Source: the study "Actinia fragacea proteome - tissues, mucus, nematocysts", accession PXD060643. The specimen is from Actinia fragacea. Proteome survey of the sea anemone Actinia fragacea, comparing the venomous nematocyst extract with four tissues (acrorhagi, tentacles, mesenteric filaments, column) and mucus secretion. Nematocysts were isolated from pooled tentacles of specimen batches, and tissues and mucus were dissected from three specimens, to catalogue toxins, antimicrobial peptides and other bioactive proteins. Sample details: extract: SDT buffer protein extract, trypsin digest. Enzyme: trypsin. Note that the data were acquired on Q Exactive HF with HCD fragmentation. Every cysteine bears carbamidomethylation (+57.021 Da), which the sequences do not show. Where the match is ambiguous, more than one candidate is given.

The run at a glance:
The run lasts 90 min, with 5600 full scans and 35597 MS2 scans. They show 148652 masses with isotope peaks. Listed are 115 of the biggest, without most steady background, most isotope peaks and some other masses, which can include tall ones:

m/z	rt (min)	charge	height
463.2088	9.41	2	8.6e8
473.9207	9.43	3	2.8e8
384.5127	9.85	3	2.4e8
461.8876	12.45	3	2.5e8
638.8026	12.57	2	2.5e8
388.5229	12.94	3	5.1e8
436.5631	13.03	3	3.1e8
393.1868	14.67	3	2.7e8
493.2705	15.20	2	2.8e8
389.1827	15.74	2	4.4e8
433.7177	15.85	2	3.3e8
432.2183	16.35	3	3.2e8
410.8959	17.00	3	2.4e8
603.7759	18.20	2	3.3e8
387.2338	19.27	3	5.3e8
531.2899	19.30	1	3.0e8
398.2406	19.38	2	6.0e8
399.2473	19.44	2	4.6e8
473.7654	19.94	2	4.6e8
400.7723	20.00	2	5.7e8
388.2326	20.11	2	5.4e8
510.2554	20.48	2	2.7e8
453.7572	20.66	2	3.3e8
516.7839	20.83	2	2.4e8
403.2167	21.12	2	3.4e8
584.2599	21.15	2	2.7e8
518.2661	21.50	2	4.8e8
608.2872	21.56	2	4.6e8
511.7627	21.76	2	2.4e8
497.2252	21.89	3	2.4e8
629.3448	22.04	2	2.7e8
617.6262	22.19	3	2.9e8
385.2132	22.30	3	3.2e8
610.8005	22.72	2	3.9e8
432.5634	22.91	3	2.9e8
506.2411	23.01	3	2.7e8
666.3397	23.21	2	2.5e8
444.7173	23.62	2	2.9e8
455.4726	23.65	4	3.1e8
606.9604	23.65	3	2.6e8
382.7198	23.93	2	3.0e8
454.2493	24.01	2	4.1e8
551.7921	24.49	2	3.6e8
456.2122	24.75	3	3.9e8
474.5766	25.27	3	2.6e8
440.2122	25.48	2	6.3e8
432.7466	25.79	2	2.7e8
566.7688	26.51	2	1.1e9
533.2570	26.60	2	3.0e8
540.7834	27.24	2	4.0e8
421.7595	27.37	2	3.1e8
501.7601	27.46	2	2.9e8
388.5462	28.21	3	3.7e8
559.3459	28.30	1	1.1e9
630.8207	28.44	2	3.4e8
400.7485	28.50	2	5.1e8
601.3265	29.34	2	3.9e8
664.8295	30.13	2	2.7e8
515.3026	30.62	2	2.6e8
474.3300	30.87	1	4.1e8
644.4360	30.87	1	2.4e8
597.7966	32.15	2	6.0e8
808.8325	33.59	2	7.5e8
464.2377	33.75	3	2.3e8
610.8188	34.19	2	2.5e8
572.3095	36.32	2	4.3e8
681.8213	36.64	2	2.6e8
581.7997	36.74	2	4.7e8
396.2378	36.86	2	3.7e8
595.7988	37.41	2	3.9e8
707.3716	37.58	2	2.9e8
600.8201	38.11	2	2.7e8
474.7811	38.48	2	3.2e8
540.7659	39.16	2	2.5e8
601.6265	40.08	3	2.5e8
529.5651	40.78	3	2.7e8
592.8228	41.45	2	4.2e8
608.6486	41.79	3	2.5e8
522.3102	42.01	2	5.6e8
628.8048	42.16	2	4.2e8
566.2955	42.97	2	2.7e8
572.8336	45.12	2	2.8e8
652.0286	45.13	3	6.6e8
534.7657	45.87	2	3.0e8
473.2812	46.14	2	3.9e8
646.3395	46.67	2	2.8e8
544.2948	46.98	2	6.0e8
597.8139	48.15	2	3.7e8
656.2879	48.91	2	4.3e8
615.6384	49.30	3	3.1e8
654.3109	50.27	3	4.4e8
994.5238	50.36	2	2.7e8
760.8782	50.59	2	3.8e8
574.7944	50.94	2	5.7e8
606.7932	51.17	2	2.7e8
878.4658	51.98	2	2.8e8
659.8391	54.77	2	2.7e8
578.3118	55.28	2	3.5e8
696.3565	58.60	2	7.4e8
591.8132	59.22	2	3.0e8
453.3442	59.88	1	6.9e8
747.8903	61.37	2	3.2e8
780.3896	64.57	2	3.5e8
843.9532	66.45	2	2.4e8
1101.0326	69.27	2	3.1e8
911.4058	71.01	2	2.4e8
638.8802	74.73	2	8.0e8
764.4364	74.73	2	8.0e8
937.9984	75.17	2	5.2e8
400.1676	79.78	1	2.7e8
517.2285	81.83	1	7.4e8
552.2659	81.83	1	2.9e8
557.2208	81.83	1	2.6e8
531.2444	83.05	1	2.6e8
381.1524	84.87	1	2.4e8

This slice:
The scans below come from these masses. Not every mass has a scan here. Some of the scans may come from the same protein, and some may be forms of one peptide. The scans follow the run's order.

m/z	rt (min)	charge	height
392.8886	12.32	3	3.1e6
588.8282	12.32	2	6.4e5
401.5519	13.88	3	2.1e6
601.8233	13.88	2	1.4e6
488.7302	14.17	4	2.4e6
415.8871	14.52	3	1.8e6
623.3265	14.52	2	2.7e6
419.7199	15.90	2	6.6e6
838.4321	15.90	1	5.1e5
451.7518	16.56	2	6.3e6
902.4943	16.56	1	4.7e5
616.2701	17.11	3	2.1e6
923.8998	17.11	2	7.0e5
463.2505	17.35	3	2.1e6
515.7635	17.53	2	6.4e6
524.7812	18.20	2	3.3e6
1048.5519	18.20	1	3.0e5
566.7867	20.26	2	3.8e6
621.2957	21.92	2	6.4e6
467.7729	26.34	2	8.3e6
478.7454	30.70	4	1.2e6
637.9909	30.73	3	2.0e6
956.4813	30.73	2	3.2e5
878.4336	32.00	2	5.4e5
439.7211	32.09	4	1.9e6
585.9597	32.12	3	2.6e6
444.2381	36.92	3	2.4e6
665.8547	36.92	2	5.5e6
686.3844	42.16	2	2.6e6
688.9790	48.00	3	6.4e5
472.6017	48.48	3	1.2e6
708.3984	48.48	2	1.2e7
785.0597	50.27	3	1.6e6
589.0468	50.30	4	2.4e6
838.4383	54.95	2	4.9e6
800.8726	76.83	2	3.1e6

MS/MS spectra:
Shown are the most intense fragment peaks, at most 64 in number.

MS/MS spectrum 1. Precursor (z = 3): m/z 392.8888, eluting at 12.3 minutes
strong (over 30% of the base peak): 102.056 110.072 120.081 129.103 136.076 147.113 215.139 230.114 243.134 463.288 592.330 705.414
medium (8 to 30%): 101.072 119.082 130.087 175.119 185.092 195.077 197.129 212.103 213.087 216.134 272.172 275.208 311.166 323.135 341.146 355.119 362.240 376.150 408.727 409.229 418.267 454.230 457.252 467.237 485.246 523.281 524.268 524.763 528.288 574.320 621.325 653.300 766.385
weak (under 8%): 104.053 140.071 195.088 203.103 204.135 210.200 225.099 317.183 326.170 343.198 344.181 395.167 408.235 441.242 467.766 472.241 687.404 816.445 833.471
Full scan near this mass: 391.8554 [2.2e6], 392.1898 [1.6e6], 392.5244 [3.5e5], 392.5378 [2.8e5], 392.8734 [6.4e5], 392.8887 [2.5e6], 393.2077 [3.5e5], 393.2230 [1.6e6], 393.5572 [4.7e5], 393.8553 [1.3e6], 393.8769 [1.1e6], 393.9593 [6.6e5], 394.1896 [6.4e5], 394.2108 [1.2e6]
Peak labels:
- 147.11: y1 +K
- 275.21: y2 +K
- 362.24: y3 +S
- 463.29: y4 +T
- 592.33: y5 +E
- 705.41: y6 +L
- 833.47: y7 +Q
- 467.77: y8 2+ +T
- 243.13: b2 +LE
- 344.18: b3 +T
- 472.24: b4 +Q
- 129.10: y1-H2O
- 130.09: y1-NH3
- 574.32: y5-H2O
- 687.40: y6-H2O
- 816.45: y7-NH3
- 408.24: y7-H2O 2+
- 408.73: y7-NH3 2+
- 523.28: y9-H2O 2+
- 326.17: b3-H2O
- 454.23: b4-H2O
- 215.14: a2
- 317.18: internal TSK
- 343.20: internal TQL
- 101.07: immonium Q
- 102.06: immonium E
Sequence: LETQLETSKK, probability 0.99
Protein: Major antigen-like (LOC116302482, A0A6P8ILJ0, Actinia tenebrosa)

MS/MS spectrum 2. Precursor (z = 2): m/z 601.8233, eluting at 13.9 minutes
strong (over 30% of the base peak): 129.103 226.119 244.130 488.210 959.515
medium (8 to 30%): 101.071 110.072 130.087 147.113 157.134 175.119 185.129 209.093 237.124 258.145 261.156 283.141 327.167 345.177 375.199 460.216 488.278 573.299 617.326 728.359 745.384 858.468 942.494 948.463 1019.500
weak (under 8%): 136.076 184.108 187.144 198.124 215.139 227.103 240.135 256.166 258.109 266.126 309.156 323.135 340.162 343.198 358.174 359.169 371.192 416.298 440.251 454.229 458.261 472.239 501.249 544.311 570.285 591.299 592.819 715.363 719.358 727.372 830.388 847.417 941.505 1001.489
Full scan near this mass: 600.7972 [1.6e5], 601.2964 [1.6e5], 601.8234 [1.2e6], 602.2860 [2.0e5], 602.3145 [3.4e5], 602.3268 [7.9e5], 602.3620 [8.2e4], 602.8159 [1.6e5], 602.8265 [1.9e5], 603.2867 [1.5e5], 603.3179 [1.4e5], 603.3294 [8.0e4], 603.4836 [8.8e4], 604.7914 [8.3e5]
Peak labels:
- 147.11: y1 +K
- 261.16: y2 +N
- 375.20: y3 +N
- 488.28: y4 +L
- 617.33: y5 +E
- 745.38: y6 +Q
- 858.47: y7 +I
- 959.52: y8 +T
- 544.31: y9 2+ +K
- 244.13: b2 +DK
- 345.18: b3 +T
- 458.26: b4 +I
- 715.36: b6 +QE
- 942.49: b8 +LN
- 129.10: y1-H2O
- 130.09: y1-NH3
- 358.17: y3-NH3
- 727.37: y6-H2O
- 728.36: y6-NH3
- 941.51: y8-H2O
- 226.12: b2-H2O
- 227.10: b2-NH3
- 327.17: b3-H2O
- 440.25: b4-H2O
- 592.82: p-H2O 2+
- 187.14: internal TI-CO
- 215.14: internal TI
- 258.11: internal QE
- 343.20: internal TIQ
- 371.19: internal IQE
- 472.24: internal TIQE
- 101.07: immonium Q
Sequence: DKTIQELNNK, probability 0.99
Protein: Major antigen-like (LOC116302482, A0A6P8ILJ0, Actinia tenebrosa)

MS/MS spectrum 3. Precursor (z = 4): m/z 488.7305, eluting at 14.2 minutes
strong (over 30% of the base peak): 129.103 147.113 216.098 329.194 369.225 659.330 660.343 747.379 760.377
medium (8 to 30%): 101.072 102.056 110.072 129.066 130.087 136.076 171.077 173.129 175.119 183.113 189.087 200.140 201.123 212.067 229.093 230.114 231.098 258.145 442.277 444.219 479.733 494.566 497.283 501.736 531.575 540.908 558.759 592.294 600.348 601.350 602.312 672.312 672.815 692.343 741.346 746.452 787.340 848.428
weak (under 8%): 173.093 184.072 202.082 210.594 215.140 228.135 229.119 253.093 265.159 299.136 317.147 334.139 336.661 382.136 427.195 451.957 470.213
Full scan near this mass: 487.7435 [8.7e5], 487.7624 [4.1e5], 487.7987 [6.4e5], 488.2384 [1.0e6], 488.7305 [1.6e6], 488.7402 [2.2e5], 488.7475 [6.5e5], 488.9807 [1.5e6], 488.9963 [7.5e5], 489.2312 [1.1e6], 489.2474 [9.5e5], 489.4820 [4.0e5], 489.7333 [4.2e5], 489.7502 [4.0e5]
Peak labels:
- 147.11: y1 +K
- 672.31: y5
- 336.66: y5 2+
- 787.34: y6 +D
- 501.74: y8 2+ +SK
- 558.76: y9 2+ +N
- 672.82: y11 2+ +DL
- 741.35: y12 2+ +H
- 494.57: y12 3+
- 229.09: b2 +NN
- 129.10: y1-H2O
- 130.09: y1-NH3
- 258.15: y2-NH3
- 212.07: b2-NH3
- 101.07: immonium Q
- 102.06: immonium E
- 110.07: immonium H
Sequence: NNLEHDLNSKDHEMQK, probability 0.99
Protein: Major antigen-like (LOC116302482, A0A6P8ILJ0, Actinia tenebrosa)

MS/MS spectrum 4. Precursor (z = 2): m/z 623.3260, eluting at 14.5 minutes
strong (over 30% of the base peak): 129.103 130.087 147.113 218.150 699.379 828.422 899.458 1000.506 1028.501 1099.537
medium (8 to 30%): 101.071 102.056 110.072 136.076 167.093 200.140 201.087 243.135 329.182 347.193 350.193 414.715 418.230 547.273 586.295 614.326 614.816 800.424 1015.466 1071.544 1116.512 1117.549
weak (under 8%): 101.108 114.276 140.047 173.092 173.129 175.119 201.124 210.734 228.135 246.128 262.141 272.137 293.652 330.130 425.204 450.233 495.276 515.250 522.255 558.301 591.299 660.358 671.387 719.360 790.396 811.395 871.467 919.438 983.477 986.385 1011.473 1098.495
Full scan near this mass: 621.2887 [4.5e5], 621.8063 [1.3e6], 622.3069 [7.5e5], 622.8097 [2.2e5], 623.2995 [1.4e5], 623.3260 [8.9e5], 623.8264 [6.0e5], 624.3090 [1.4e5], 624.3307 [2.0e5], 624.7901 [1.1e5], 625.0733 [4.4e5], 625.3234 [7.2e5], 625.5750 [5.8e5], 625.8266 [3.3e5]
Peak labels:
- 147.11: y1 +K
- 218.15: y2 +A
- 347.19: y3 +E
- 418.23: y4 +A
- 547.27: y5 +E
- 660.36: y6 +L
- 272.14: b2 +RD
- 586.30: b5 +NTV
- 293.65: b5 2+
- 699.38: b6 +L
- 350.19: b6 2+
- 828.42: b7 +E
- 414.72: b7 2+
- 899.46: b8 +A
- 450.23: b8 2+
- 1028.50: b9 +E
- 1099.54: b10 +A
- 129.10: y1-H2O
- 130.09: y1-NH3
- 200.14: y2-H2O
- 201.12: y2-NH3
- 329.18: y3-H2O
- 811.40: b7-NH3
- 1011.47: b9-NH3
- 558.30: a5
- 671.39: a6
- 800.42: a7
- 871.47: a8
- 1000.51: a9
- 1071.54: a10
- 614.33: p-H2O 2+
- 614.82: p-NH3 2+
- 173.09: internal EA-CO
- 201.09: internal EA
- 243.14: internal LE
- 330.13: internal EAE
- 101.11: immonium K
- 102.06: immonium E
Sequence: RDNTVLEAEAK, probability 0.99
Protein: Major antigen-like (LOC116302482, A0A6P8ILJ0, Actinia tenebrosa)

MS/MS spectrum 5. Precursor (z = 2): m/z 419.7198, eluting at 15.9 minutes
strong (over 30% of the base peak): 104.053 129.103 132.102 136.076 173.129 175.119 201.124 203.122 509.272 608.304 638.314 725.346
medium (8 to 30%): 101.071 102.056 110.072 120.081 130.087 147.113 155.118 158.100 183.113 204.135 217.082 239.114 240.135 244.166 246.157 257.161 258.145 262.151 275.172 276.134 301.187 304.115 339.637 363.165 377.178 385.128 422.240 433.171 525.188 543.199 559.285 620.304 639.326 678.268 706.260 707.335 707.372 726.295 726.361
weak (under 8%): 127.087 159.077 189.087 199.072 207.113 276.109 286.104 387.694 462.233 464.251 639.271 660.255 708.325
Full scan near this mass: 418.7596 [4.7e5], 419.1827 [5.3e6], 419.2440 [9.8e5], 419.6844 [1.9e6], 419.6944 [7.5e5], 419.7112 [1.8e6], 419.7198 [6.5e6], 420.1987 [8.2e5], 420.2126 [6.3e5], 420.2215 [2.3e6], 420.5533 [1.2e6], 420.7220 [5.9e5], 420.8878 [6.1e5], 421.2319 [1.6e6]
Peak labels:
- 147.11: y1 +K
- 275.17: y2 +Q
- 422.24: y3 +F
- 509.27: y4 +S
- 638.31: y5 +E
- 725.35: y6 +S
- 201.12: b2 +LS
- 129.10: y1-H2O
- 130.09: y1-NH3
- 257.16: y2-H2O
- 258.15: y2-NH3
- 620.30: y5-H2O
- 707.34: y6-H2O
- 708.33: y6-NH3
- 183.11: b2-H2O
- 173.13: a2
- 286.10: internal SES-H2O
- 304.12: internal SES
- 363.17: internal SFQ
- 101.07: immonium Q
- 102.06: immonium E
- 120.08: immonium F
Sequence: LSESFQK, probability 0.98
Protein: Major antigen-like (LOC116302482, A0A6P8ILJ0, Actinia tenebrosa)

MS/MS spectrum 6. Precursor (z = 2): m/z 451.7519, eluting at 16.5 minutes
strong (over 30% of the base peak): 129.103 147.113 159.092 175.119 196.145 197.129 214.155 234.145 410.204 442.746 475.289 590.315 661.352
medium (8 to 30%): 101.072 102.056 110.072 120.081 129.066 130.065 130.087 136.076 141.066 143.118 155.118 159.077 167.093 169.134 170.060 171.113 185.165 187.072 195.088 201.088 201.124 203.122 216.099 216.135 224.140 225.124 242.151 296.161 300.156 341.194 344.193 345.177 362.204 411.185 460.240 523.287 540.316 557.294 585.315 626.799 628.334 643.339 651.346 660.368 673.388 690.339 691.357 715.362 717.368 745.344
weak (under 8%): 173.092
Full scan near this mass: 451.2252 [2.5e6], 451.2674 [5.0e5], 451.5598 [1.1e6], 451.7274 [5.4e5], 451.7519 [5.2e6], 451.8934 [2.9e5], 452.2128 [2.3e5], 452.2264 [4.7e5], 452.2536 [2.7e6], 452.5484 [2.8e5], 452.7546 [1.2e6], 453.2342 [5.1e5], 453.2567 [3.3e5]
Peak labels:
- 147.11: y1 +K
- 234.15: y2 +S
- 362.20: y3 +Q
- 475.29: y4 +L
- 590.32: y5 +D
- 661.35: y6 +A
- 242.15: b2 +QI
- 129.10: y1-H2O
- 130.09: y1-NH3
- 216.14: y2-H2O
- 344.19: y3-H2O
- 345.18: y3-NH3
- 643.34: y6-H2O
- 224.14: b2-H2O
- 225.12: b2-NH3
- 296.16: b3-NH3
- 410.20: b4-H2O
- 411.19: b4-NH3
- 523.29: b5-H2O
- 651.35: b6-H2O
- 101.07: a1
- 214.16: a2
- 442.75: p-H2O 2+
- 159.08: internal AD-CO
- 187.07: internal AD
- 216.10: internal QS
- 300.16: internal IAD
Sequence: QIADLQSK, probability 0.99
Protein: Major antigen-like (LOC116302482, A0A6P8ILJ0, Actinia tenebrosa)

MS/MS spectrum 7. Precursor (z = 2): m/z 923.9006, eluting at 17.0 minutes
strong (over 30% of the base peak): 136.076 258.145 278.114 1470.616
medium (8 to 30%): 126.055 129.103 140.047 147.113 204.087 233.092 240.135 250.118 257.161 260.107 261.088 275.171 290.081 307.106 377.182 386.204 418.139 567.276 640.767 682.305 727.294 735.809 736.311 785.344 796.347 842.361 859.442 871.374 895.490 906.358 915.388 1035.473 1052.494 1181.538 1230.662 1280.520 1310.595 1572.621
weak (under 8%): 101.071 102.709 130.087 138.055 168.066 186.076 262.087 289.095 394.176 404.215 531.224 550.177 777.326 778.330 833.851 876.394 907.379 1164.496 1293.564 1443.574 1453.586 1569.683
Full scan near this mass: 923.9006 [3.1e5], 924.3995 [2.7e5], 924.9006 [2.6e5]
Peak labels:
- 147.11: y1 +K
- 275.17: y2 +Q
- 404.22: y3 +E
- 567.28: y4 +Y
- 682.31: y5 +D
- 796.35: y6 +N
- 1052.49: y8 +QK
- 1181.54: y9 +E
- 1310.60: y10 +E
- 1470.62: y11 +C
- 735.81: y11 2+
- 1569.68: y12 +V
- 785.34: y12 2+
- 842.36: y13 2+ +N
- 278.11: b2 +YN
- 377.18: b3 +V
- 1280.52: b10
- 640.77: b10 2+
- 1443.57: b11 +Y
- 1572.62: b12 +E
- 129.10: y1-H2O
- 130.09: y1-NH3
- 257.16: y2-H2O
- 258.15: y2-NH3
- 386.20: y3-H2O
- 778.33: y6-H2O
- 1035.47: y8-NH3
- 1293.56: y10-NH3
- 1453.59: y11-NH3
- 727.29: y11-NH3 2+
- 833.85: y13-NH3 2+
- 260.11: b2-H2O
- 261.09: b2-NH3
- 250.12: a2
- 915.39: p-NH3 2+
- 262.09: internal CE-CO
- 290.08: internal CE
- 101.07: immonium Q
- 136.08: immonium Y
- 736.31: y11 2+ isotope
Sequence: YNVCEEQKNDYEQK, probability 0.99
Protein: Major antigen-like (LOC116302482, A0A6P8ILJ0, Actinia tenebrosa)

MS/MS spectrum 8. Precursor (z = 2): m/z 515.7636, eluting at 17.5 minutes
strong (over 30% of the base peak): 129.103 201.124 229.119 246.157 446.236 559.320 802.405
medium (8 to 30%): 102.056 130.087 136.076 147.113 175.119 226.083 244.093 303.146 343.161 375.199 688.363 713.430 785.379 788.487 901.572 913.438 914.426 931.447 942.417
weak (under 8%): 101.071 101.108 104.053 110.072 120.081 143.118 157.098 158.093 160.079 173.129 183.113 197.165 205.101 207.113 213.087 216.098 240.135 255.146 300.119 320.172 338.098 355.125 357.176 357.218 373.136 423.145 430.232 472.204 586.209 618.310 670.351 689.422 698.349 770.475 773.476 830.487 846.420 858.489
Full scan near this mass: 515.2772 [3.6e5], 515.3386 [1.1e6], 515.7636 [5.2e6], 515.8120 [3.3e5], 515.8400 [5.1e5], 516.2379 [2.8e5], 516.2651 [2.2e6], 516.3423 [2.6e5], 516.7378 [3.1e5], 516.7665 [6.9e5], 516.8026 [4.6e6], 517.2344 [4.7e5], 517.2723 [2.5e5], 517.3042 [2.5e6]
Peak labels:
- 175.12: y1 +R
- 246.16: y2 +A
- 375.20: y3 +E
- 446.24: y4 +A
- 559.32: y5 +L
- 688.36: y6 +E
- 802.41: y7 +N
- 931.45: y8 +E
- 229.12: b2 +VE
- 343.16: b3 +N
- 472.20: b4 +E
- 158.09: y1-NH3
- 670.35: y6-H2O
- 913.44: y8-H2O
- 914.43: y8-NH3
- 201.12: a2
- 216.10: internal EN-CO
- 226.08: internal EN-H2O
- 244.09: internal EN
- 355.13: internal ENE-H2O
- 357.18: internal NEL
- 373.14: internal ENE
- 102.06: immonium E
Sequence: VENELAEAR, probability 0.99
Protein: Major antigen-like (LOC116302482, A0A6P8ILJ0, Actinia tenebrosa)

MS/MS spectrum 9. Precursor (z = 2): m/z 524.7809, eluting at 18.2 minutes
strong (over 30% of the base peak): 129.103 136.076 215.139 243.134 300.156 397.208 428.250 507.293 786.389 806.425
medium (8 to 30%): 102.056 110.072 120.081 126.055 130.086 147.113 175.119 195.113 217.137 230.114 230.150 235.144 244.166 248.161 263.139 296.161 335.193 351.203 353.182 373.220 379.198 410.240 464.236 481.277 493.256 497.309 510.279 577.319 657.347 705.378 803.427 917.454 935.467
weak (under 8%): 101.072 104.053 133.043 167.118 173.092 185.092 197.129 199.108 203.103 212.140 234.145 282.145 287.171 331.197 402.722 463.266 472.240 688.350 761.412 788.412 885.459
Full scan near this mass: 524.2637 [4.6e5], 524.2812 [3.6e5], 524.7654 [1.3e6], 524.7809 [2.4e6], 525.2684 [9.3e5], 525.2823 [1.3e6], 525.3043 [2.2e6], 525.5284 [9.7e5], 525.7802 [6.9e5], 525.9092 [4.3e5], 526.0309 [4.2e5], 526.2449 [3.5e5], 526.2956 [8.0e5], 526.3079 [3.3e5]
Against scan 1, this peptide measures about 128.10 Da lighter. Shared peaks include that scan's b2, b4 and y1. Shifted by that mass: scan 1's y3 to 234.15 (y2 here), y4 to 335.19 (y3 here), y5 to 464.24 (y4 here), y6 to 577.32 (y5 here), y7 to 705.38 (y6 here).
Peak labels:
- 147.11: y1 +K
- 234.15: y2 +S
- 335.19: y3 +T
- 464.24: y4 +E
- 577.32: y5 +L
- 705.38: y6 +Q
- 806.43: y7 +T
- 935.47: y8 +E
- 243.13: b2 +LE
- 472.24: b4 +TQ
- 129.10: y1-H2O
- 130.09: y1-NH3
- 688.35: y6-NH3
- 788.41: y7-H2O
- 917.45: y8-H2O
- 215.14: a2
- 101.07: immonium Q
- 102.06: immonium E
Sequence: LETQLETSK, probability 0.99
Protein: Major antigen-like (LOC116302482, A0A6P8ILJ0, Actinia tenebrosa)

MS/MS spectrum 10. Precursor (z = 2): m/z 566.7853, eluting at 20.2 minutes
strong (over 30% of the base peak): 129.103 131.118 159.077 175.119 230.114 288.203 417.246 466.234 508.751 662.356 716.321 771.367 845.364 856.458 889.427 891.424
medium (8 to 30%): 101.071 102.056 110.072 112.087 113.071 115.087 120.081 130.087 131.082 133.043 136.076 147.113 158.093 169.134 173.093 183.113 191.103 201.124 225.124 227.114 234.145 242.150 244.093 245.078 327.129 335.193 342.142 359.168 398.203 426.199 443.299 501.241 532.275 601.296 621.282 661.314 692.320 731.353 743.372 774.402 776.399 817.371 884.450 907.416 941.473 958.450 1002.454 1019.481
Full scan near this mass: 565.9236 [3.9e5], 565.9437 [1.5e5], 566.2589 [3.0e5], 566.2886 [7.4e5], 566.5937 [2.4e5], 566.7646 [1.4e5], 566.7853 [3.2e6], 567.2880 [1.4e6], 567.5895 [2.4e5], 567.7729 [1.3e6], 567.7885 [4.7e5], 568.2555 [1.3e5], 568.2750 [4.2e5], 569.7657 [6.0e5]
Peak labels:
- 175.12: y1 +R
- 288.20: y2 +I
- 417.25: y3 +E
- 532.28: y4 +D
- 661.31: y5 +E
- 774.40: y6 +L
- 889.43: y7 +D
- 359.17: b3 +SRD
- 601.30: b5 +LE
- 716.32: b6 +D
- 845.36: b7 +E
- 958.45: b8 +I
- 158.09: y1-NH3
- 227.11: b2-NH3
- 342.14: b3-NH3
- 817.37: a7
- 102.06: immonium E
- 112.09: immonium R-NH3
Sequence: SRDLEDEIR, probability 0.99
Protein: Major antigen-like (LOC116302482, A0A6P8ILJ0, Actinia tenebrosa)

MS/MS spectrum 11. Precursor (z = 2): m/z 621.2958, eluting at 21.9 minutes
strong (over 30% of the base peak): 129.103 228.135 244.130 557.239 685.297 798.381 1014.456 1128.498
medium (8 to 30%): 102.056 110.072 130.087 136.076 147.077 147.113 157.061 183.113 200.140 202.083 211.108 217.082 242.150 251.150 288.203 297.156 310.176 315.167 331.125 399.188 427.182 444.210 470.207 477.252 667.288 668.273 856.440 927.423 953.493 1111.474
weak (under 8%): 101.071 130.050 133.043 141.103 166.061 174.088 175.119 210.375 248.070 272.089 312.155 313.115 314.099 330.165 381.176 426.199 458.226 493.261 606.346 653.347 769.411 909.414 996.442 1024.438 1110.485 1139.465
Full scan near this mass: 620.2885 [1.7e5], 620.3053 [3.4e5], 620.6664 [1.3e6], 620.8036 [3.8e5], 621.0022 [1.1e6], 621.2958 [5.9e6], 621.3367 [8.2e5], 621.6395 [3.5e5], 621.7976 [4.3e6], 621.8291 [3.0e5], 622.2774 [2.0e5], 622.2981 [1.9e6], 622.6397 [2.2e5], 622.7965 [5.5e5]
Peak labels:
- 147.11: y1 +K
- 310.18: y2 +Y
- 470.21: y3 +C
- 557.24: y4 +S
- 685.30: y5 +Q
- 798.38: y6 +L
- 927.42: y7 +E
- 1014.46: y8 +S
- 1128.50: y9 +N
- 228.14: b2 +IN
- 315.17: b3 +S
- 444.21: b4 +E
- 129.10: y1-H2O
- 130.09: y1-NH3
- 667.29: y5-H2O
- 668.27: y5-NH3
- 909.41: y7-H2O
- 996.44: y8-H2O
- 1110.49: y9-H2O
- 1111.47: y9-NH3
- 211.11: b2-NH3
- 297.16: b3-H2O
- 426.20: b4-H2O
- 427.18: b4-NH3
- 200.14: a2
- 174.09: internal NS-CO
- 202.08: internal NS
- 217.08: internal SE
- 242.15: internal LQ
- 248.07: internal SC
- 312.16: internal SEL-H2O
- 313.12: internal NSE-H2O
- 330.17: internal SEL
- 331.13: internal NSE
- 458.23: internal SELQ
- 101.07: immonium Q
- 102.06: immonium E
- 133.04: immonium C(cam)
- 136.08: immonium Y
Sequence: INSELQSCYK, probability 0.99
Protein: Major antigen-like (LOC116302482, A0A6P8ILJ0, Actinia tenebrosa)

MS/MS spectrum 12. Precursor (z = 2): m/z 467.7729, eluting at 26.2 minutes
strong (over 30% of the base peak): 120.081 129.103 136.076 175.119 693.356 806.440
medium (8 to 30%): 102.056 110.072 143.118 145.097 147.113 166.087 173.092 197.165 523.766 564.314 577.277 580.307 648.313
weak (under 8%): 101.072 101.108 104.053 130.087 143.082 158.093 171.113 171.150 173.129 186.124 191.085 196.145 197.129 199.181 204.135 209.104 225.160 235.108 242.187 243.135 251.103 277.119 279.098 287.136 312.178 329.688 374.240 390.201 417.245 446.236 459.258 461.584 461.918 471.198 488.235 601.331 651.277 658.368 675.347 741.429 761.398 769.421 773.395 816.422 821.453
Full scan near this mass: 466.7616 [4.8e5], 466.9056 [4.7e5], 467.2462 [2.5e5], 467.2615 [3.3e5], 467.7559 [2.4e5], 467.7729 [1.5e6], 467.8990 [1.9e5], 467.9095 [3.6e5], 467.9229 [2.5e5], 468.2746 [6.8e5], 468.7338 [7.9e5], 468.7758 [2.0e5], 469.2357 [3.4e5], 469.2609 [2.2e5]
Peak labels:
- 175.12: y1 +R
- 417.25: y3 +LE
- 564.31: y4 +F
- 693.36: y5 +E
- 806.44: y6 +I
- 242.19: b2 +KI
- 158.09: y1-NH3
- 287.14: y2-NH3
- 675.35: y5-H2O
- 225.16: b2-NH3
- 101.11: a1
- 459.26: p-NH3 2+
- 390.20: internal IEF
- 102.06: immonium E
- 120.08: immonium F
Sequence: KIEFLER, probability 0.95
Protein: Major antigen-like (LOC116302482, A0A6P8ILJ0, Actinia tenebrosa)

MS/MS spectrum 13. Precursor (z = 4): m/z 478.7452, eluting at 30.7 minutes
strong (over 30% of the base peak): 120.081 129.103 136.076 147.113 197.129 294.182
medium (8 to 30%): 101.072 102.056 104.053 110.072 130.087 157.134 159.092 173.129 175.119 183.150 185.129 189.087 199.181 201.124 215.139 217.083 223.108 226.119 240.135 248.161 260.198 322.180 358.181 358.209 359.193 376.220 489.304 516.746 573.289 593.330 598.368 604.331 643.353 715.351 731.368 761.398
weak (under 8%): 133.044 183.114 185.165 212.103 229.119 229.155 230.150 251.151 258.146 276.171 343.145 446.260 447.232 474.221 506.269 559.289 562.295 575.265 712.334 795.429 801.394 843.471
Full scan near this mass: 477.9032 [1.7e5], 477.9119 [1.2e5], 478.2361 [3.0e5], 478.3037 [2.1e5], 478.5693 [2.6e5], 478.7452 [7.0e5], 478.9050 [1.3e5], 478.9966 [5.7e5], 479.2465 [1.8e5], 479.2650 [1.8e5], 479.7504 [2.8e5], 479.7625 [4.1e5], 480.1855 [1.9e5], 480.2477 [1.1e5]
Peak labels:
- 147.11: y1 +K
- 248.16: y2 +T
- 376.22: y3 +Q
- 489.30: y4 +L
- 604.33: y5 +D
- 217.08: b2 +SE
- 474.22: b4 +KE
- 575.27: b5 +T
- 516.75: b9 2+
- 573.29: b10 2+ +L
- 712.33: b12 2+ +YD
- 129.10: y1-H2O
- 130.09: y1-NH3
- 230.15: y2-H2O
- 358.21: y3-H2O
- 359.19: y3-NH3
- 189.09: a2
- 101.07: immonium Q
- 102.06: immonium E
- 136.08: immonium Y
Sequence: SEKETAEKELYDLQTK, probability 0.99
Protein: Major antigen-like (LOC116302482, A0A6P8ILJ0, Actinia tenebrosa)

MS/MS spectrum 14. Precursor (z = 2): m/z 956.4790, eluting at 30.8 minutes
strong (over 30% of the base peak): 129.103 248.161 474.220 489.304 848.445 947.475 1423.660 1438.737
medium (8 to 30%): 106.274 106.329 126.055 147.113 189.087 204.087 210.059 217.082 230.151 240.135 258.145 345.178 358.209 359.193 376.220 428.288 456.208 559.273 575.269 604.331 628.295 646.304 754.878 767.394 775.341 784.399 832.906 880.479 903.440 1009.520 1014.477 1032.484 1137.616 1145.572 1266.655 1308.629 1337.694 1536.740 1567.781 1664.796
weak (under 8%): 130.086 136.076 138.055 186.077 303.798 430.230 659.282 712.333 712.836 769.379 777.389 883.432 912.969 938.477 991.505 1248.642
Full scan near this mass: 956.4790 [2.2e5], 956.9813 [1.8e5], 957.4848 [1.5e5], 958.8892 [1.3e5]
Same neutral mass as scan 13, at another charge and at about the same time. Recurring here: that scan's b4, b5, b12 2+, y1, y2, y3, y4 and y5.
Peak labels:
- 147.11: y1 +K
- 248.16: y2 +T
- 376.22: y3 +Q
- 489.30: y4 +L
- 604.33: y5 +D
- 767.39: y6 +Y
- 880.48: y7 +L
- 1009.52: y8 +E
- 1137.62: y9 +K
- 1266.66: y10 +E
- 1337.69: y11 +A
- 1438.74: y12 +T
- 1567.78: y13 +E
- 784.40: y13 2+
- 848.45: y14 2+ +K
- 912.97: y15 2+ +E
- 217.08: b2 +SE
- 345.18: b3 +K
- 474.22: b4 +E
- 575.27: b5 +T
- 646.30: b6 +A
- 775.34: b7 +E
- 903.44: b8 +K
- 1032.48: b9 +E
- 1145.57: b10 +L
- 1308.63: b11 +Y
- 1423.66: b12 +D
- 712.33: b12 2+
- 1536.74: b13 +L
- 1664.80: b14 +Q
- 832.91: b14 2+
- 883.43: b15 2+ +T
- 129.10: y1-H2O
- 130.09: y1-NH3
- 230.15: y2-H2O
- 358.21: y3-H2O
- 359.19: y3-NH3
- 991.51: y8-H2O
- 1248.64: y10-H2O
- 456.21: b4-H2O
- 628.30: b6-H2O
- 1014.48: b9-H2O
- 189.09: a2
- 947.48: p-H2O 2+
- 240.14: internal EK-H2O
- 258.15: internal EK
- 430.23: internal KETA
- 136.08: immonium Y
- 712.84: b12 2+ isotope
Sequence: SEKETAEKELYDLQTK, probability 0.99
Protein: Major antigen-like (LOC116302482, A0A6P8ILJ0, Actinia tenebrosa)

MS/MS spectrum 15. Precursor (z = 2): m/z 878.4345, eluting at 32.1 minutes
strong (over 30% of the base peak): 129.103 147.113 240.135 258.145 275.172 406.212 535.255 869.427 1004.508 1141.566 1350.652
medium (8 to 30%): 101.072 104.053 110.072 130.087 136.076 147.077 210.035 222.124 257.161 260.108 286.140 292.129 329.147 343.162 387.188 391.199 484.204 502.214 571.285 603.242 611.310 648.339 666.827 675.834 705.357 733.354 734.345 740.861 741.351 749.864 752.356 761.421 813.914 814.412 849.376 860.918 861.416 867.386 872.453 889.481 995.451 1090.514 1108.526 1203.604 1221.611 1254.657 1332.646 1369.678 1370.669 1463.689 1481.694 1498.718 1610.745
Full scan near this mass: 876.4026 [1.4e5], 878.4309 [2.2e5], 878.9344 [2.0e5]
Peak labels:
- 147.11: y1 +K
- 275.17: y2 +Q
- 406.21: y3 +M
- 535.26: y4 +E
- 648.34: y5 +L
- 761.42: y6 +L
- 889.48: y7 +Q
- 1004.51: y8 +D
- 1141.57: y9 +H
- 571.29: y9 2+
- 1254.66: y10 +L
- 1369.68: y11 +D
- 1498.72: y12 +E
- 749.86: y12 2+
- 813.91: y13 2+ +K
- 258.15: b2 +EK
- 387.19: b3 +E
- 502.21: b4 +D
- 752.36: b6 +LH
- 867.39: b7 +D
- 995.45: b8 +Q
- 1108.53: b9 +L
- 1221.61: b10 +L
- 611.31: b10 2+
- 1350.65: b11 +E
- 675.83: b11 2+
- 1481.69: b12 +M
- 741.35: b12 2+
- 129.10: y1-H2O
- 130.09: y1-NH3
- 257.16: y2-H2O
- 872.45: y7-NH3
- 740.86: y12-H2O 2+
- 240.14: b2-H2O
- 484.20: b4-H2O
- 734.35: b6-H2O
- 849.38: b7-H2O
- 1090.51: b9-H2O
- 1203.60: b10-H2O
- 1332.65: b11-H2O
- 666.83: b11-H2O 2+
- 1463.69: b12-H2O
- 869.43: p-H2O 2+
- 260.11: internal MQ
- 101.07: immonium Q
- 104.05: immonium M
- 110.07: immonium H
- 814.41: y13 2+ isotope
Sequence: EKEDLHDQLLEMQK, probability 0.99
Protein: Major antigen-like (LOC116302482, A0A6P8ILJ0, Actinia tenebrosa)

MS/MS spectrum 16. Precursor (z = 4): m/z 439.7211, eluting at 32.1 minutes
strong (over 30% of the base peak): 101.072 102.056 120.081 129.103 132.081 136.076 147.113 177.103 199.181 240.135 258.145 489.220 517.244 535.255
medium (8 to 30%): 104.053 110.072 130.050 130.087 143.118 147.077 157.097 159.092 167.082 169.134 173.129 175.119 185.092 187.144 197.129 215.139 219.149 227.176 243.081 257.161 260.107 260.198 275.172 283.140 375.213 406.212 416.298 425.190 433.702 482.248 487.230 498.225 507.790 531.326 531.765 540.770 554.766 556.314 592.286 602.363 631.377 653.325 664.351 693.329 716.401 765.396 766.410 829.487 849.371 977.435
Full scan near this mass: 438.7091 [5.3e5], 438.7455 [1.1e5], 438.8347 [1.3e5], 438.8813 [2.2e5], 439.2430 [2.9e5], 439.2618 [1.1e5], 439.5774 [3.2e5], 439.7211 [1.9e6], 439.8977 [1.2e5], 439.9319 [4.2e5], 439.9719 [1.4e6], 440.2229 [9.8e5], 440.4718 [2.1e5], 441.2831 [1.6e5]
Same neutral mass as scan 15, at another charge and at about the same time. Shared peaks include scan 15's b2, y1, y2, y3 and y4.
Peak labels:
- 147.11: y1 +K
- 275.17: y2 +Q
- 406.21: y3 +M
- 535.26: y4 +E
- 258.15: b2 +EK
- 498.23: b8 2+
- 554.77: b9 2+ +L
- 129.10: y1-H2O
- 130.09: y1-NH3
- 257.16: y2-H2O
- 517.24: y4-H2O
- 240.14: b2-H2O
- 185.09: b3-H2O 2+
- 849.37: b7-H2O
- 425.19: b7-H2O 2+
- 977.44: b8-H2O
- 489.22: b8-H2O 2+
- 102.06: a1
- 101.07: immonium Q
- 104.05: immonium M
- 110.07: immonium H
Sequence: EKEDLHDQLLEMQK, probability 0.99
Protein: Major antigen-like (LOC116302482, A0A6P8ILJ0, Actinia tenebrosa)

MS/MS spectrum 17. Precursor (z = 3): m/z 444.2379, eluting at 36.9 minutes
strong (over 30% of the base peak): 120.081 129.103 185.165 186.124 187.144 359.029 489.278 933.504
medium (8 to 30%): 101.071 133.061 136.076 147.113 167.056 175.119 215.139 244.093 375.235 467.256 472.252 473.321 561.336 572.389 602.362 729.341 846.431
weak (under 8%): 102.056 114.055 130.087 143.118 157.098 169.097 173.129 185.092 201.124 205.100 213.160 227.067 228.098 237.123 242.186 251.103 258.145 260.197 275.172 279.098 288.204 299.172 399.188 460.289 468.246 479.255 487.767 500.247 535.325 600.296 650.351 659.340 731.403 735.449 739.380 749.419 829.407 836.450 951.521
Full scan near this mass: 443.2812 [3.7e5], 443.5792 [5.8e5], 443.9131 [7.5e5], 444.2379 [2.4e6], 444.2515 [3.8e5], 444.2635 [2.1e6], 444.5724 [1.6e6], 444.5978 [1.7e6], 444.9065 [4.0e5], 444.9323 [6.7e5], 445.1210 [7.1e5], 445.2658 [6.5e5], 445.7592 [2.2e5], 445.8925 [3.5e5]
Peak labels:
- 175.12: y1 +R
- 288.20: y2 +I
- 375.24: y3 +S
- 489.28: y4 +N
- 602.36: y5 +I
- 731.40: y6 +E
- 846.43: y7 +D
- 487.77: y8 2+ +K
- 244.09: b2 +DQ
- 600.30: b5 +LKD
- 729.34: b6 +E
- 472.25: y4-NH3
- 829.41: y7-NH3
- 479.26: y8-NH3 2+
- 227.07: b2-NH3
- 467.26: b4-H2O
- 468.25: b4-NH3
- 101.07: immonium Q
- 102.06: immonium E
Sequence: DQLKDEINSIR, probability 0.99
Protein: Major antigen-like (LOC116302482, A0A6P8ILJ0, Actinia tenebrosa)

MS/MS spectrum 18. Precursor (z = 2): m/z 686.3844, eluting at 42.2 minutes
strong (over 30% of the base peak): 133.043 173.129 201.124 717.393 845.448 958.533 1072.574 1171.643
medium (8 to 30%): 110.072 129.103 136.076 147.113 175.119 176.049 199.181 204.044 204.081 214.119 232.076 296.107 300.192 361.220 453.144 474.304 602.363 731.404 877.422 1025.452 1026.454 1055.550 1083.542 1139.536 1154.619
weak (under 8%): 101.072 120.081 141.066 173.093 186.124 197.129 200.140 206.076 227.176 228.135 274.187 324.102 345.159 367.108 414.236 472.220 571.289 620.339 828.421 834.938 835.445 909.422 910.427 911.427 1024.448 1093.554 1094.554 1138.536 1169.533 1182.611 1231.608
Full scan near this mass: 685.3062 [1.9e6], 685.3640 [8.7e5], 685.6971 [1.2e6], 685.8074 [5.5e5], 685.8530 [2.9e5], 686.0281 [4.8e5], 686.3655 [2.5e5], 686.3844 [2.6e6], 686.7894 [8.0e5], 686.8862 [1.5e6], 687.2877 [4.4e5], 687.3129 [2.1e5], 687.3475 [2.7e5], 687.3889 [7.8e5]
Peak labels:
- 175.12: y1 +R
- 274.19: y2 +V
- 361.22: y3 +S
- 474.30: y4 +I
- 602.36: y5 +Q
- 731.40: y6 +E
- 845.45: y7 +N
- 958.53: y8 +L
- 1072.57: y9 +N
- 1171.64: y10 +V
- 201.12: b2 +TV
- 300.19: b3 +V
- 414.24: b4 +N
- 828.42: y7-NH3
- 1055.55: y9-NH3
- 1154.62: y10-NH3
- 173.13: a2
- 186.12: internal VN-CO
- 200.14: internal NL-CO
- 214.12: internal VN
- 228.14: internal NL
- 101.07: immonium Q
Sequence: TVVNLNEQISVR, probability 0.99
Protein: Major antigen-like (LOC116302482, A0A6P8ILJ0, Actinia tenebrosa)

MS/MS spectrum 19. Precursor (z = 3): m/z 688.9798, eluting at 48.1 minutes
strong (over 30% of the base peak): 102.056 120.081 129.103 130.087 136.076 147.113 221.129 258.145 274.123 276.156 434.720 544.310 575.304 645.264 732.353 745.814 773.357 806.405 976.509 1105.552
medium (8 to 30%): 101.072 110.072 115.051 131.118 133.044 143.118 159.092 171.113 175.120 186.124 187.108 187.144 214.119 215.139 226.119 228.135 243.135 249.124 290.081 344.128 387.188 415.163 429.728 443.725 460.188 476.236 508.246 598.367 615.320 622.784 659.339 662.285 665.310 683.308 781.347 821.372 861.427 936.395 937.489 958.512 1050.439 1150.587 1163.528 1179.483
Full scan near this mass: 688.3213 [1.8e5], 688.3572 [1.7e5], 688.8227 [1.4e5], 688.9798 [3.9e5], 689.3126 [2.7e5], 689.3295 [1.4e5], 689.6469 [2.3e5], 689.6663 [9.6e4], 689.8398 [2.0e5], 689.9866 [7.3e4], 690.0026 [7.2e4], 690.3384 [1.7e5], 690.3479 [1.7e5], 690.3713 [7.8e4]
Peak labels:
- 147.11: y1 +K
- 276.16: y2 +E
- 476.24: y4 +AE
- 575.30: y5 +V
- 821.37: y7 +MD
- 936.40: y8 +D
- 1050.44: y9 +N
- 1179.48: y10 +E
- 645.26: b5
- 773.36: b6 +K
- 443.73: b7 2+ +L
- 508.25: b8 2+ +E
- 622.78: b10 2+ +ND
- 745.81: b12 2+ +MD
- 129.10: y1-H2O
- 130.09: y1-NH3
- 258.15: y2-H2O
- 387.19: y3-H2O
- 460.19: y8-NH3 2+
- 434.72: b7-H2O 2+
- 683.31: p-NH3 3+
- 101.07: immonium Q
- 102.06: immonium E
- 120.08: immonium F
Sequence: (-17.03)-QRDFDKLENDMDVAEEK, probability 0.99
Protein: Major antigen-like (LOC116302482, A0A6P8ILJ0, Actinia tenebrosa)

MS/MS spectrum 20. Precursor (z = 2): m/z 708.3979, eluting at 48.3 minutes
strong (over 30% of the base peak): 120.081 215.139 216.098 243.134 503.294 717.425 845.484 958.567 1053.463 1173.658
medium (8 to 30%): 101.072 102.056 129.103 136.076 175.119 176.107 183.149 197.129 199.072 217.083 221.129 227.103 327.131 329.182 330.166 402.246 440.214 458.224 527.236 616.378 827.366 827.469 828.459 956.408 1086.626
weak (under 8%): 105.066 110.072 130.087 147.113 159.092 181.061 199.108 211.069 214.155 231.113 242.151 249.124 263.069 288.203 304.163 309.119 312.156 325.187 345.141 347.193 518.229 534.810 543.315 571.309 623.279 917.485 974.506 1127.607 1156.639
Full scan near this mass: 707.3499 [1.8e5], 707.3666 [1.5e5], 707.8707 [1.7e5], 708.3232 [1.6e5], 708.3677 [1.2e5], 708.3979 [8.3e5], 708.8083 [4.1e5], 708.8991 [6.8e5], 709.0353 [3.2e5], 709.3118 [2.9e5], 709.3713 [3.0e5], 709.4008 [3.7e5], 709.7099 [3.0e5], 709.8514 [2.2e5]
Peak labels:
- 175.12: y1 +R
- 288.20: y2 +L
- 402.25: y3 +N
- 503.29: y4 +T
- 616.38: y5 +L
- 717.43: y6 +T
- 845.48: y7 +Q
- 958.57: y8 +I
- 1086.63: y9 +Q
- 1173.66: y10 +S
- 243.13: b2 +LE
- 330.17: b3 +S
- 458.22: b4 +Q
- 571.31: b5 +I
- 827.47: y7-H2O
- 828.46: y7-NH3
- 534.81: y9-H2O 2+
- 1156.64: y10-NH3
- 312.16: b3-H2O
- 440.21: b4-H2O
- 215.14: a2
- 543.32: a5
- 199.07: internal ES-H2O
- 214.16: internal QI-CO
- 216.10: internal SQ
- 217.08: internal ES
- 242.15: internal QI
- 327.13: internal ESQ-H2O
- 329.18: internal SQI
- 345.14: internal ESQ
- 101.07: immonium Q
- 102.06: immonium E
Sequence: LESQIQTLTNLR, probability 0.99
Protein: Major antigen-like (LOC116302482, A0A6P8ILJ0, Actinia tenebrosa)

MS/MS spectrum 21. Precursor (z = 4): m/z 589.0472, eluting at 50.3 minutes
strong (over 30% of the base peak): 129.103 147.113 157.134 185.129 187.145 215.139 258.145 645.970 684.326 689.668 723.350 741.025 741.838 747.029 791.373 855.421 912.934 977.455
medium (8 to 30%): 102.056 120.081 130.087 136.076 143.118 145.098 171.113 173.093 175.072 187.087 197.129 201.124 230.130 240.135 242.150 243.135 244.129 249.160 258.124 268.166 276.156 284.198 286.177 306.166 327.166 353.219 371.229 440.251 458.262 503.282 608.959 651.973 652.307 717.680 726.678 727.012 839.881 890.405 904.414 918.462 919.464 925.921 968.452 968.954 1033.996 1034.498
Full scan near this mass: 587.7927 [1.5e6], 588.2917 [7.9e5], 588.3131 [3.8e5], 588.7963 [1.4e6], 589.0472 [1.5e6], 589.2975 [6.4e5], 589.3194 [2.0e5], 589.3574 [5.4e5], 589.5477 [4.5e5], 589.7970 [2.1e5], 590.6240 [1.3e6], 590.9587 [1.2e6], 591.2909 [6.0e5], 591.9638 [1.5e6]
Peak labels:
- 147.11: y1 +K
- 276.16: y2 +E
- 503.28: y4 +NL
- 684.33: y11 2+
- 741.84: y12 2+ +D
- 791.37: y13 2+ +V
- 855.42: y14 2+ +K
- 912.93: y15 2+ +D
- 608.96: y15 3+
- 977.46: y16 2+ +E
- 651.97: y16 3+
- 1034.00: y17 2+ +L
- 689.67: y17 3+
- 723.35: y18 3+ +T
- 747.03: y19 3+ +A
- 185.13: b2 +IA
- 286.18: b3 +T
- 129.10: y1-H2O
- 130.09: y1-NH3
- 258.15: y2-H2O
- 371.23: y3-H2O
- 904.41: y15-NH3 2+
- 968.45: y16-H2O 2+
- 268.17: b3-H2O
- 157.13: a2
- 145.10: internal AT-CO
- 173.09: internal AT
- 187.15: internal TL-CO
- 197.13: internal TL-H2O
- 215.14: internal TL
- 243.14: internal LE
- 244.13: internal DK
- 102.06: immonium E
- 136.08: immonium Y
- 652.31: y16 3+ isotope
- 968.95: y16-H2O 2+ isotope
- 1034.50: y17 2+ isotope
Sequence: IATLEDKVDSYREEAENLEK at M+1, probability 0.99
Protein: Major antigen-like (LOC116302482, A0A6P8ILJ0, Actinia tenebrosa)

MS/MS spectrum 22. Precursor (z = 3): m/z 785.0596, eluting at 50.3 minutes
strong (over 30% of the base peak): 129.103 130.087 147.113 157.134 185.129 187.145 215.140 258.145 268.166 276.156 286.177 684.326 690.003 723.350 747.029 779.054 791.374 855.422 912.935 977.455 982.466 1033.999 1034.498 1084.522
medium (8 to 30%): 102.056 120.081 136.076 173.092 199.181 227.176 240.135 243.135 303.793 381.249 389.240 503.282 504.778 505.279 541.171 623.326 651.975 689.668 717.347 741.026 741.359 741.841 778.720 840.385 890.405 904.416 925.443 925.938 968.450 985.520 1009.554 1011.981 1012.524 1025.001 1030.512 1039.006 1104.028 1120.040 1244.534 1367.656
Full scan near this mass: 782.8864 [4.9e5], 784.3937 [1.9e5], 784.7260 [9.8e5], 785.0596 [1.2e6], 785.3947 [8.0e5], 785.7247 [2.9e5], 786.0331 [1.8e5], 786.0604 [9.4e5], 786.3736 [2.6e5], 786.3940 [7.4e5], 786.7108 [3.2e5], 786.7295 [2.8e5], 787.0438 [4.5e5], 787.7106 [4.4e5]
Peak labels:
- 147.11: y1 +K
- 276.16: y2 +E
- 389.24: y3 +L
- 503.28: y4 +N
- 1367.66: y11
- 684.33: y11 2+
- 741.84: y12 2+ +D
- 791.37: y13 2+ +V
- 855.42: y14 2+ +K
- 912.94: y15 2+ +D
- 977.46: y16 2+ +E
- 1034.00: y17 2+ +L
- 689.67: y17 3+
- 1084.52: y18 2+ +T
- 723.35: y18 3+
- 1120.04: y19 2+ +A
- 747.03: y19 3+
- 185.13: b2 +IA
- 286.18: b3 +T
- 985.52: b9
- 925.44: b16 2+
- 982.47: b17 2+ +N
- 1039.01: b18 2+ +L
- 129.10: y1-H2O
- 130.09: y1-NH3
- 258.15: y2-H2O
- 904.42: y15-NH3 2+
- 968.45: y16-H2O 2+
- 1025.00: y17-H2O 2+
- 268.17: b3-H2O
- 381.25: b4-H2O
- 157.13: a2
- 778.72: p-H2O 3+
- 779.05: p-NH3 3+
- 173.09: internal AT
- 187.15: internal TL-CO
- 215.14: internal TL
- 243.14: internal LE
- 102.06: immonium E
- 136.08: immonium Y
- 690.00: y17 3+ isotope
- 925.94: b16 2+ isotope
- 1034.50: y17 2+ isotope
Sequence: IATLEDKVDSYREEAENLEK at M+1, probability 0.99
Protein: Major antigen-like (LOC116302482, A0A6P8ILJ0, Actinia tenebrosa)

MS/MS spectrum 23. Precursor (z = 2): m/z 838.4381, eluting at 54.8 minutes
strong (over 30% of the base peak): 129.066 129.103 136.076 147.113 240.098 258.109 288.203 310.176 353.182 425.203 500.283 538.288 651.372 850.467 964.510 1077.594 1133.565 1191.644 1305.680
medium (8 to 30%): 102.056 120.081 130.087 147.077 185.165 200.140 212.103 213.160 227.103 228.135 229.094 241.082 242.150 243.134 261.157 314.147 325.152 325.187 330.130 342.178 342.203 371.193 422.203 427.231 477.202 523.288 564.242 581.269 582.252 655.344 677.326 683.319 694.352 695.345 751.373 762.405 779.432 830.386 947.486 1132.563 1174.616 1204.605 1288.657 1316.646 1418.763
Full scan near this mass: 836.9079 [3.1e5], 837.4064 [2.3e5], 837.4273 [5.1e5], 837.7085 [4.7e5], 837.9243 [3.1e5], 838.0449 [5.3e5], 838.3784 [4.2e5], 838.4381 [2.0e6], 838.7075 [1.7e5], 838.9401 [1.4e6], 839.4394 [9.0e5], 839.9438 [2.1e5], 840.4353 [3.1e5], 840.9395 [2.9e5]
Peak labels:
- 147.11: y1 +K
- 310.18: y2 +Y
- 425.20: y3 +D
- 538.29: y4 +L
- 651.37: y5 +L
- 779.43: y6 +Q
- 850.47: y7 +A
- 964.51: y8 +N
- 1077.59: y9 +L
- 1191.64: y10 +N
- 1305.68: y11 +N
- 1418.76: y12 +L
- 258.11: b2 +EQ
- 371.19: b3 +L
- 129.10: y1-H2O
- 130.09: y1-NH3
- 762.41: y6-NH3
- 947.49: y8-NH3
- 1174.62: y10-NH3
- 1288.66: y11-NH3
- 240.10: b2-H2O
- 241.08: b2-NH3
- 353.18: b3-H2O
- 581.27: b5-H2O
- 582.25: b5-NH3
- 694.35: b6-H2O
- 102.06: a1
- 200.14: internal LN-CO
- 228.14: internal LN
- 229.09: internal NN
- 242.15: internal QL
- 314.15: internal NAQ
- 342.18: internal LNN
- 342.20: internal LLD
- 427.23: internal LNAQ
- 136.08: immonium Y
Sequence: EQLNNLNAQLLDYK, probability 0.99
Protein: Major antigen-like (LOC116302482, A0A6P8ILJ0, Actinia tenebrosa)

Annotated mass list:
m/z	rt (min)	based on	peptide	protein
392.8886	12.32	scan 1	LETQLETSKK	Major antigen-like (A0A6P8ILJ0)
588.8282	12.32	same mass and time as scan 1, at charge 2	LETQLETSKK	Major antigen-like (A0A6P8ILJ0)
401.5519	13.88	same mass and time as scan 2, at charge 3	DKTIQELNNK	Major antigen-like (A0A6P8ILJ0)
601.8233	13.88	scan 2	DKTIQELNNK	Major antigen-like (A0A6P8ILJ0)
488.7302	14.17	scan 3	NNLEHDLNSKDHEMQK	Major antigen-like (A0A6P8ILJ0)
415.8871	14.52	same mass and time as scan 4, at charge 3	RDNTVLEAEAK	Major antigen-like (A0A6P8ILJ0)
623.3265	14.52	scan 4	RDNTVLEAEAK	Major antigen-like (A0A6P8ILJ0)
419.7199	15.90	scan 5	LSESFQK	Major antigen-like (A0A6P8ILJ0)
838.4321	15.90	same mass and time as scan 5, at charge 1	LSESFQK	Major antigen-like (A0A6P8ILJ0)
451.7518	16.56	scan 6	QIADLQSK	Major antigen-like (A0A6P8ILJ0)
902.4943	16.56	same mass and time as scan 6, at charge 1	QIADLQSK	Major antigen-like (A0A6P8ILJ0)
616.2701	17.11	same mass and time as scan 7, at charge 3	YNVCEEQKNDYEQK	Major antigen-like (A0A6P8ILJ0)
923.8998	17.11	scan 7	YNVCEEQKNDYEQK	Major antigen-like (A0A6P8ILJ0)
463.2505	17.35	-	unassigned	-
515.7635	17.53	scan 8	VENELAEAR	Major antigen-like (A0A6P8ILJ0)
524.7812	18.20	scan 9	LETQLETSK	Major antigen-like (A0A6P8ILJ0)
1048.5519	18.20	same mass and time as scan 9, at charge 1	LETQLETSK	Major antigen-like (A0A6P8ILJ0)
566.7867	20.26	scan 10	SRDLEDEIR	Major antigen-like (A0A6P8ILJ0)
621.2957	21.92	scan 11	INSELQSCYK	Major antigen-like (A0A6P8ILJ0)
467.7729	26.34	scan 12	KIEFLER	Major antigen-like (A0A6P8ILJ0)
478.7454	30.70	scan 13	SEKETAEKELYDLQTK	Major antigen-like (A0A6P8ILJ0)
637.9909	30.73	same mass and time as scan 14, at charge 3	SEKETAEKELYDLQTK	Major antigen-like (A0A6P8ILJ0)
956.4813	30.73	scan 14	SEKETAEKELYDLQTK	Major antigen-like (A0A6P8ILJ0)
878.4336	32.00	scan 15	EKEDLHDQLLEMQK	Major antigen-like (A0A6P8ILJ0)
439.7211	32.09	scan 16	EKEDLHDQLLEMQK	Major antigen-like (A0A6P8ILJ0)
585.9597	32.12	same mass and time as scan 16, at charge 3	EKEDLHDQLLEMQK	Major antigen-like (A0A6P8ILJ0)
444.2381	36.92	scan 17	DQLKDEINSIR	Major antigen-like (A0A6P8ILJ0)
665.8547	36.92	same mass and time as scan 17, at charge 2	DQLKDEINSIR	Major antigen-like (A0A6P8ILJ0)
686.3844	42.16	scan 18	TVVNLNEQISVR	Major antigen-like (A0A6P8ILJ0)
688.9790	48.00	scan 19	(-17.03)-QRDFDKLENDMDVAEEK	Major antigen-like (A0A6P8ILJ0)
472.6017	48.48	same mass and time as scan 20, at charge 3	LESQIQTLTNLR	Major antigen-like (A0A6P8ILJ0)
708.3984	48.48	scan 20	LESQIQTLTNLR	Major antigen-like (A0A6P8ILJ0)
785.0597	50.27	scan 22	IATLEDKVDSYREEAENLEK at M+1	Major antigen-like (A0A6P8ILJ0)
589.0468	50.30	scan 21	IATLEDKVDSYREEAENLEK at M+1	Major antigen-like (A0A6P8ILJ0)
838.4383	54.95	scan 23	EQLNNLNAQLLDYK	Major antigen-like (A0A6P8ILJ0)
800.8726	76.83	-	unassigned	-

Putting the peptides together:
- Scans 1, 2, 3, 4, 5, 6, 7, 8, 9, 10, 11, 12, 13, 14, 15, 16, 17, 18, 19, 20, 21, 22 and 23: 20 peptides of Major antigen-like (LOC116302482, A0A6P8ILJ0, Actinia tenebrosa). These scans cover residues 521-532, 556-564, 588-628, 647-678, 698-708, 734-740, 867-895, 936-951, 955-964, 971-984, 1012-1021, 1064-1072, 1079-1094 and 1107-1117 of its 3603 residues.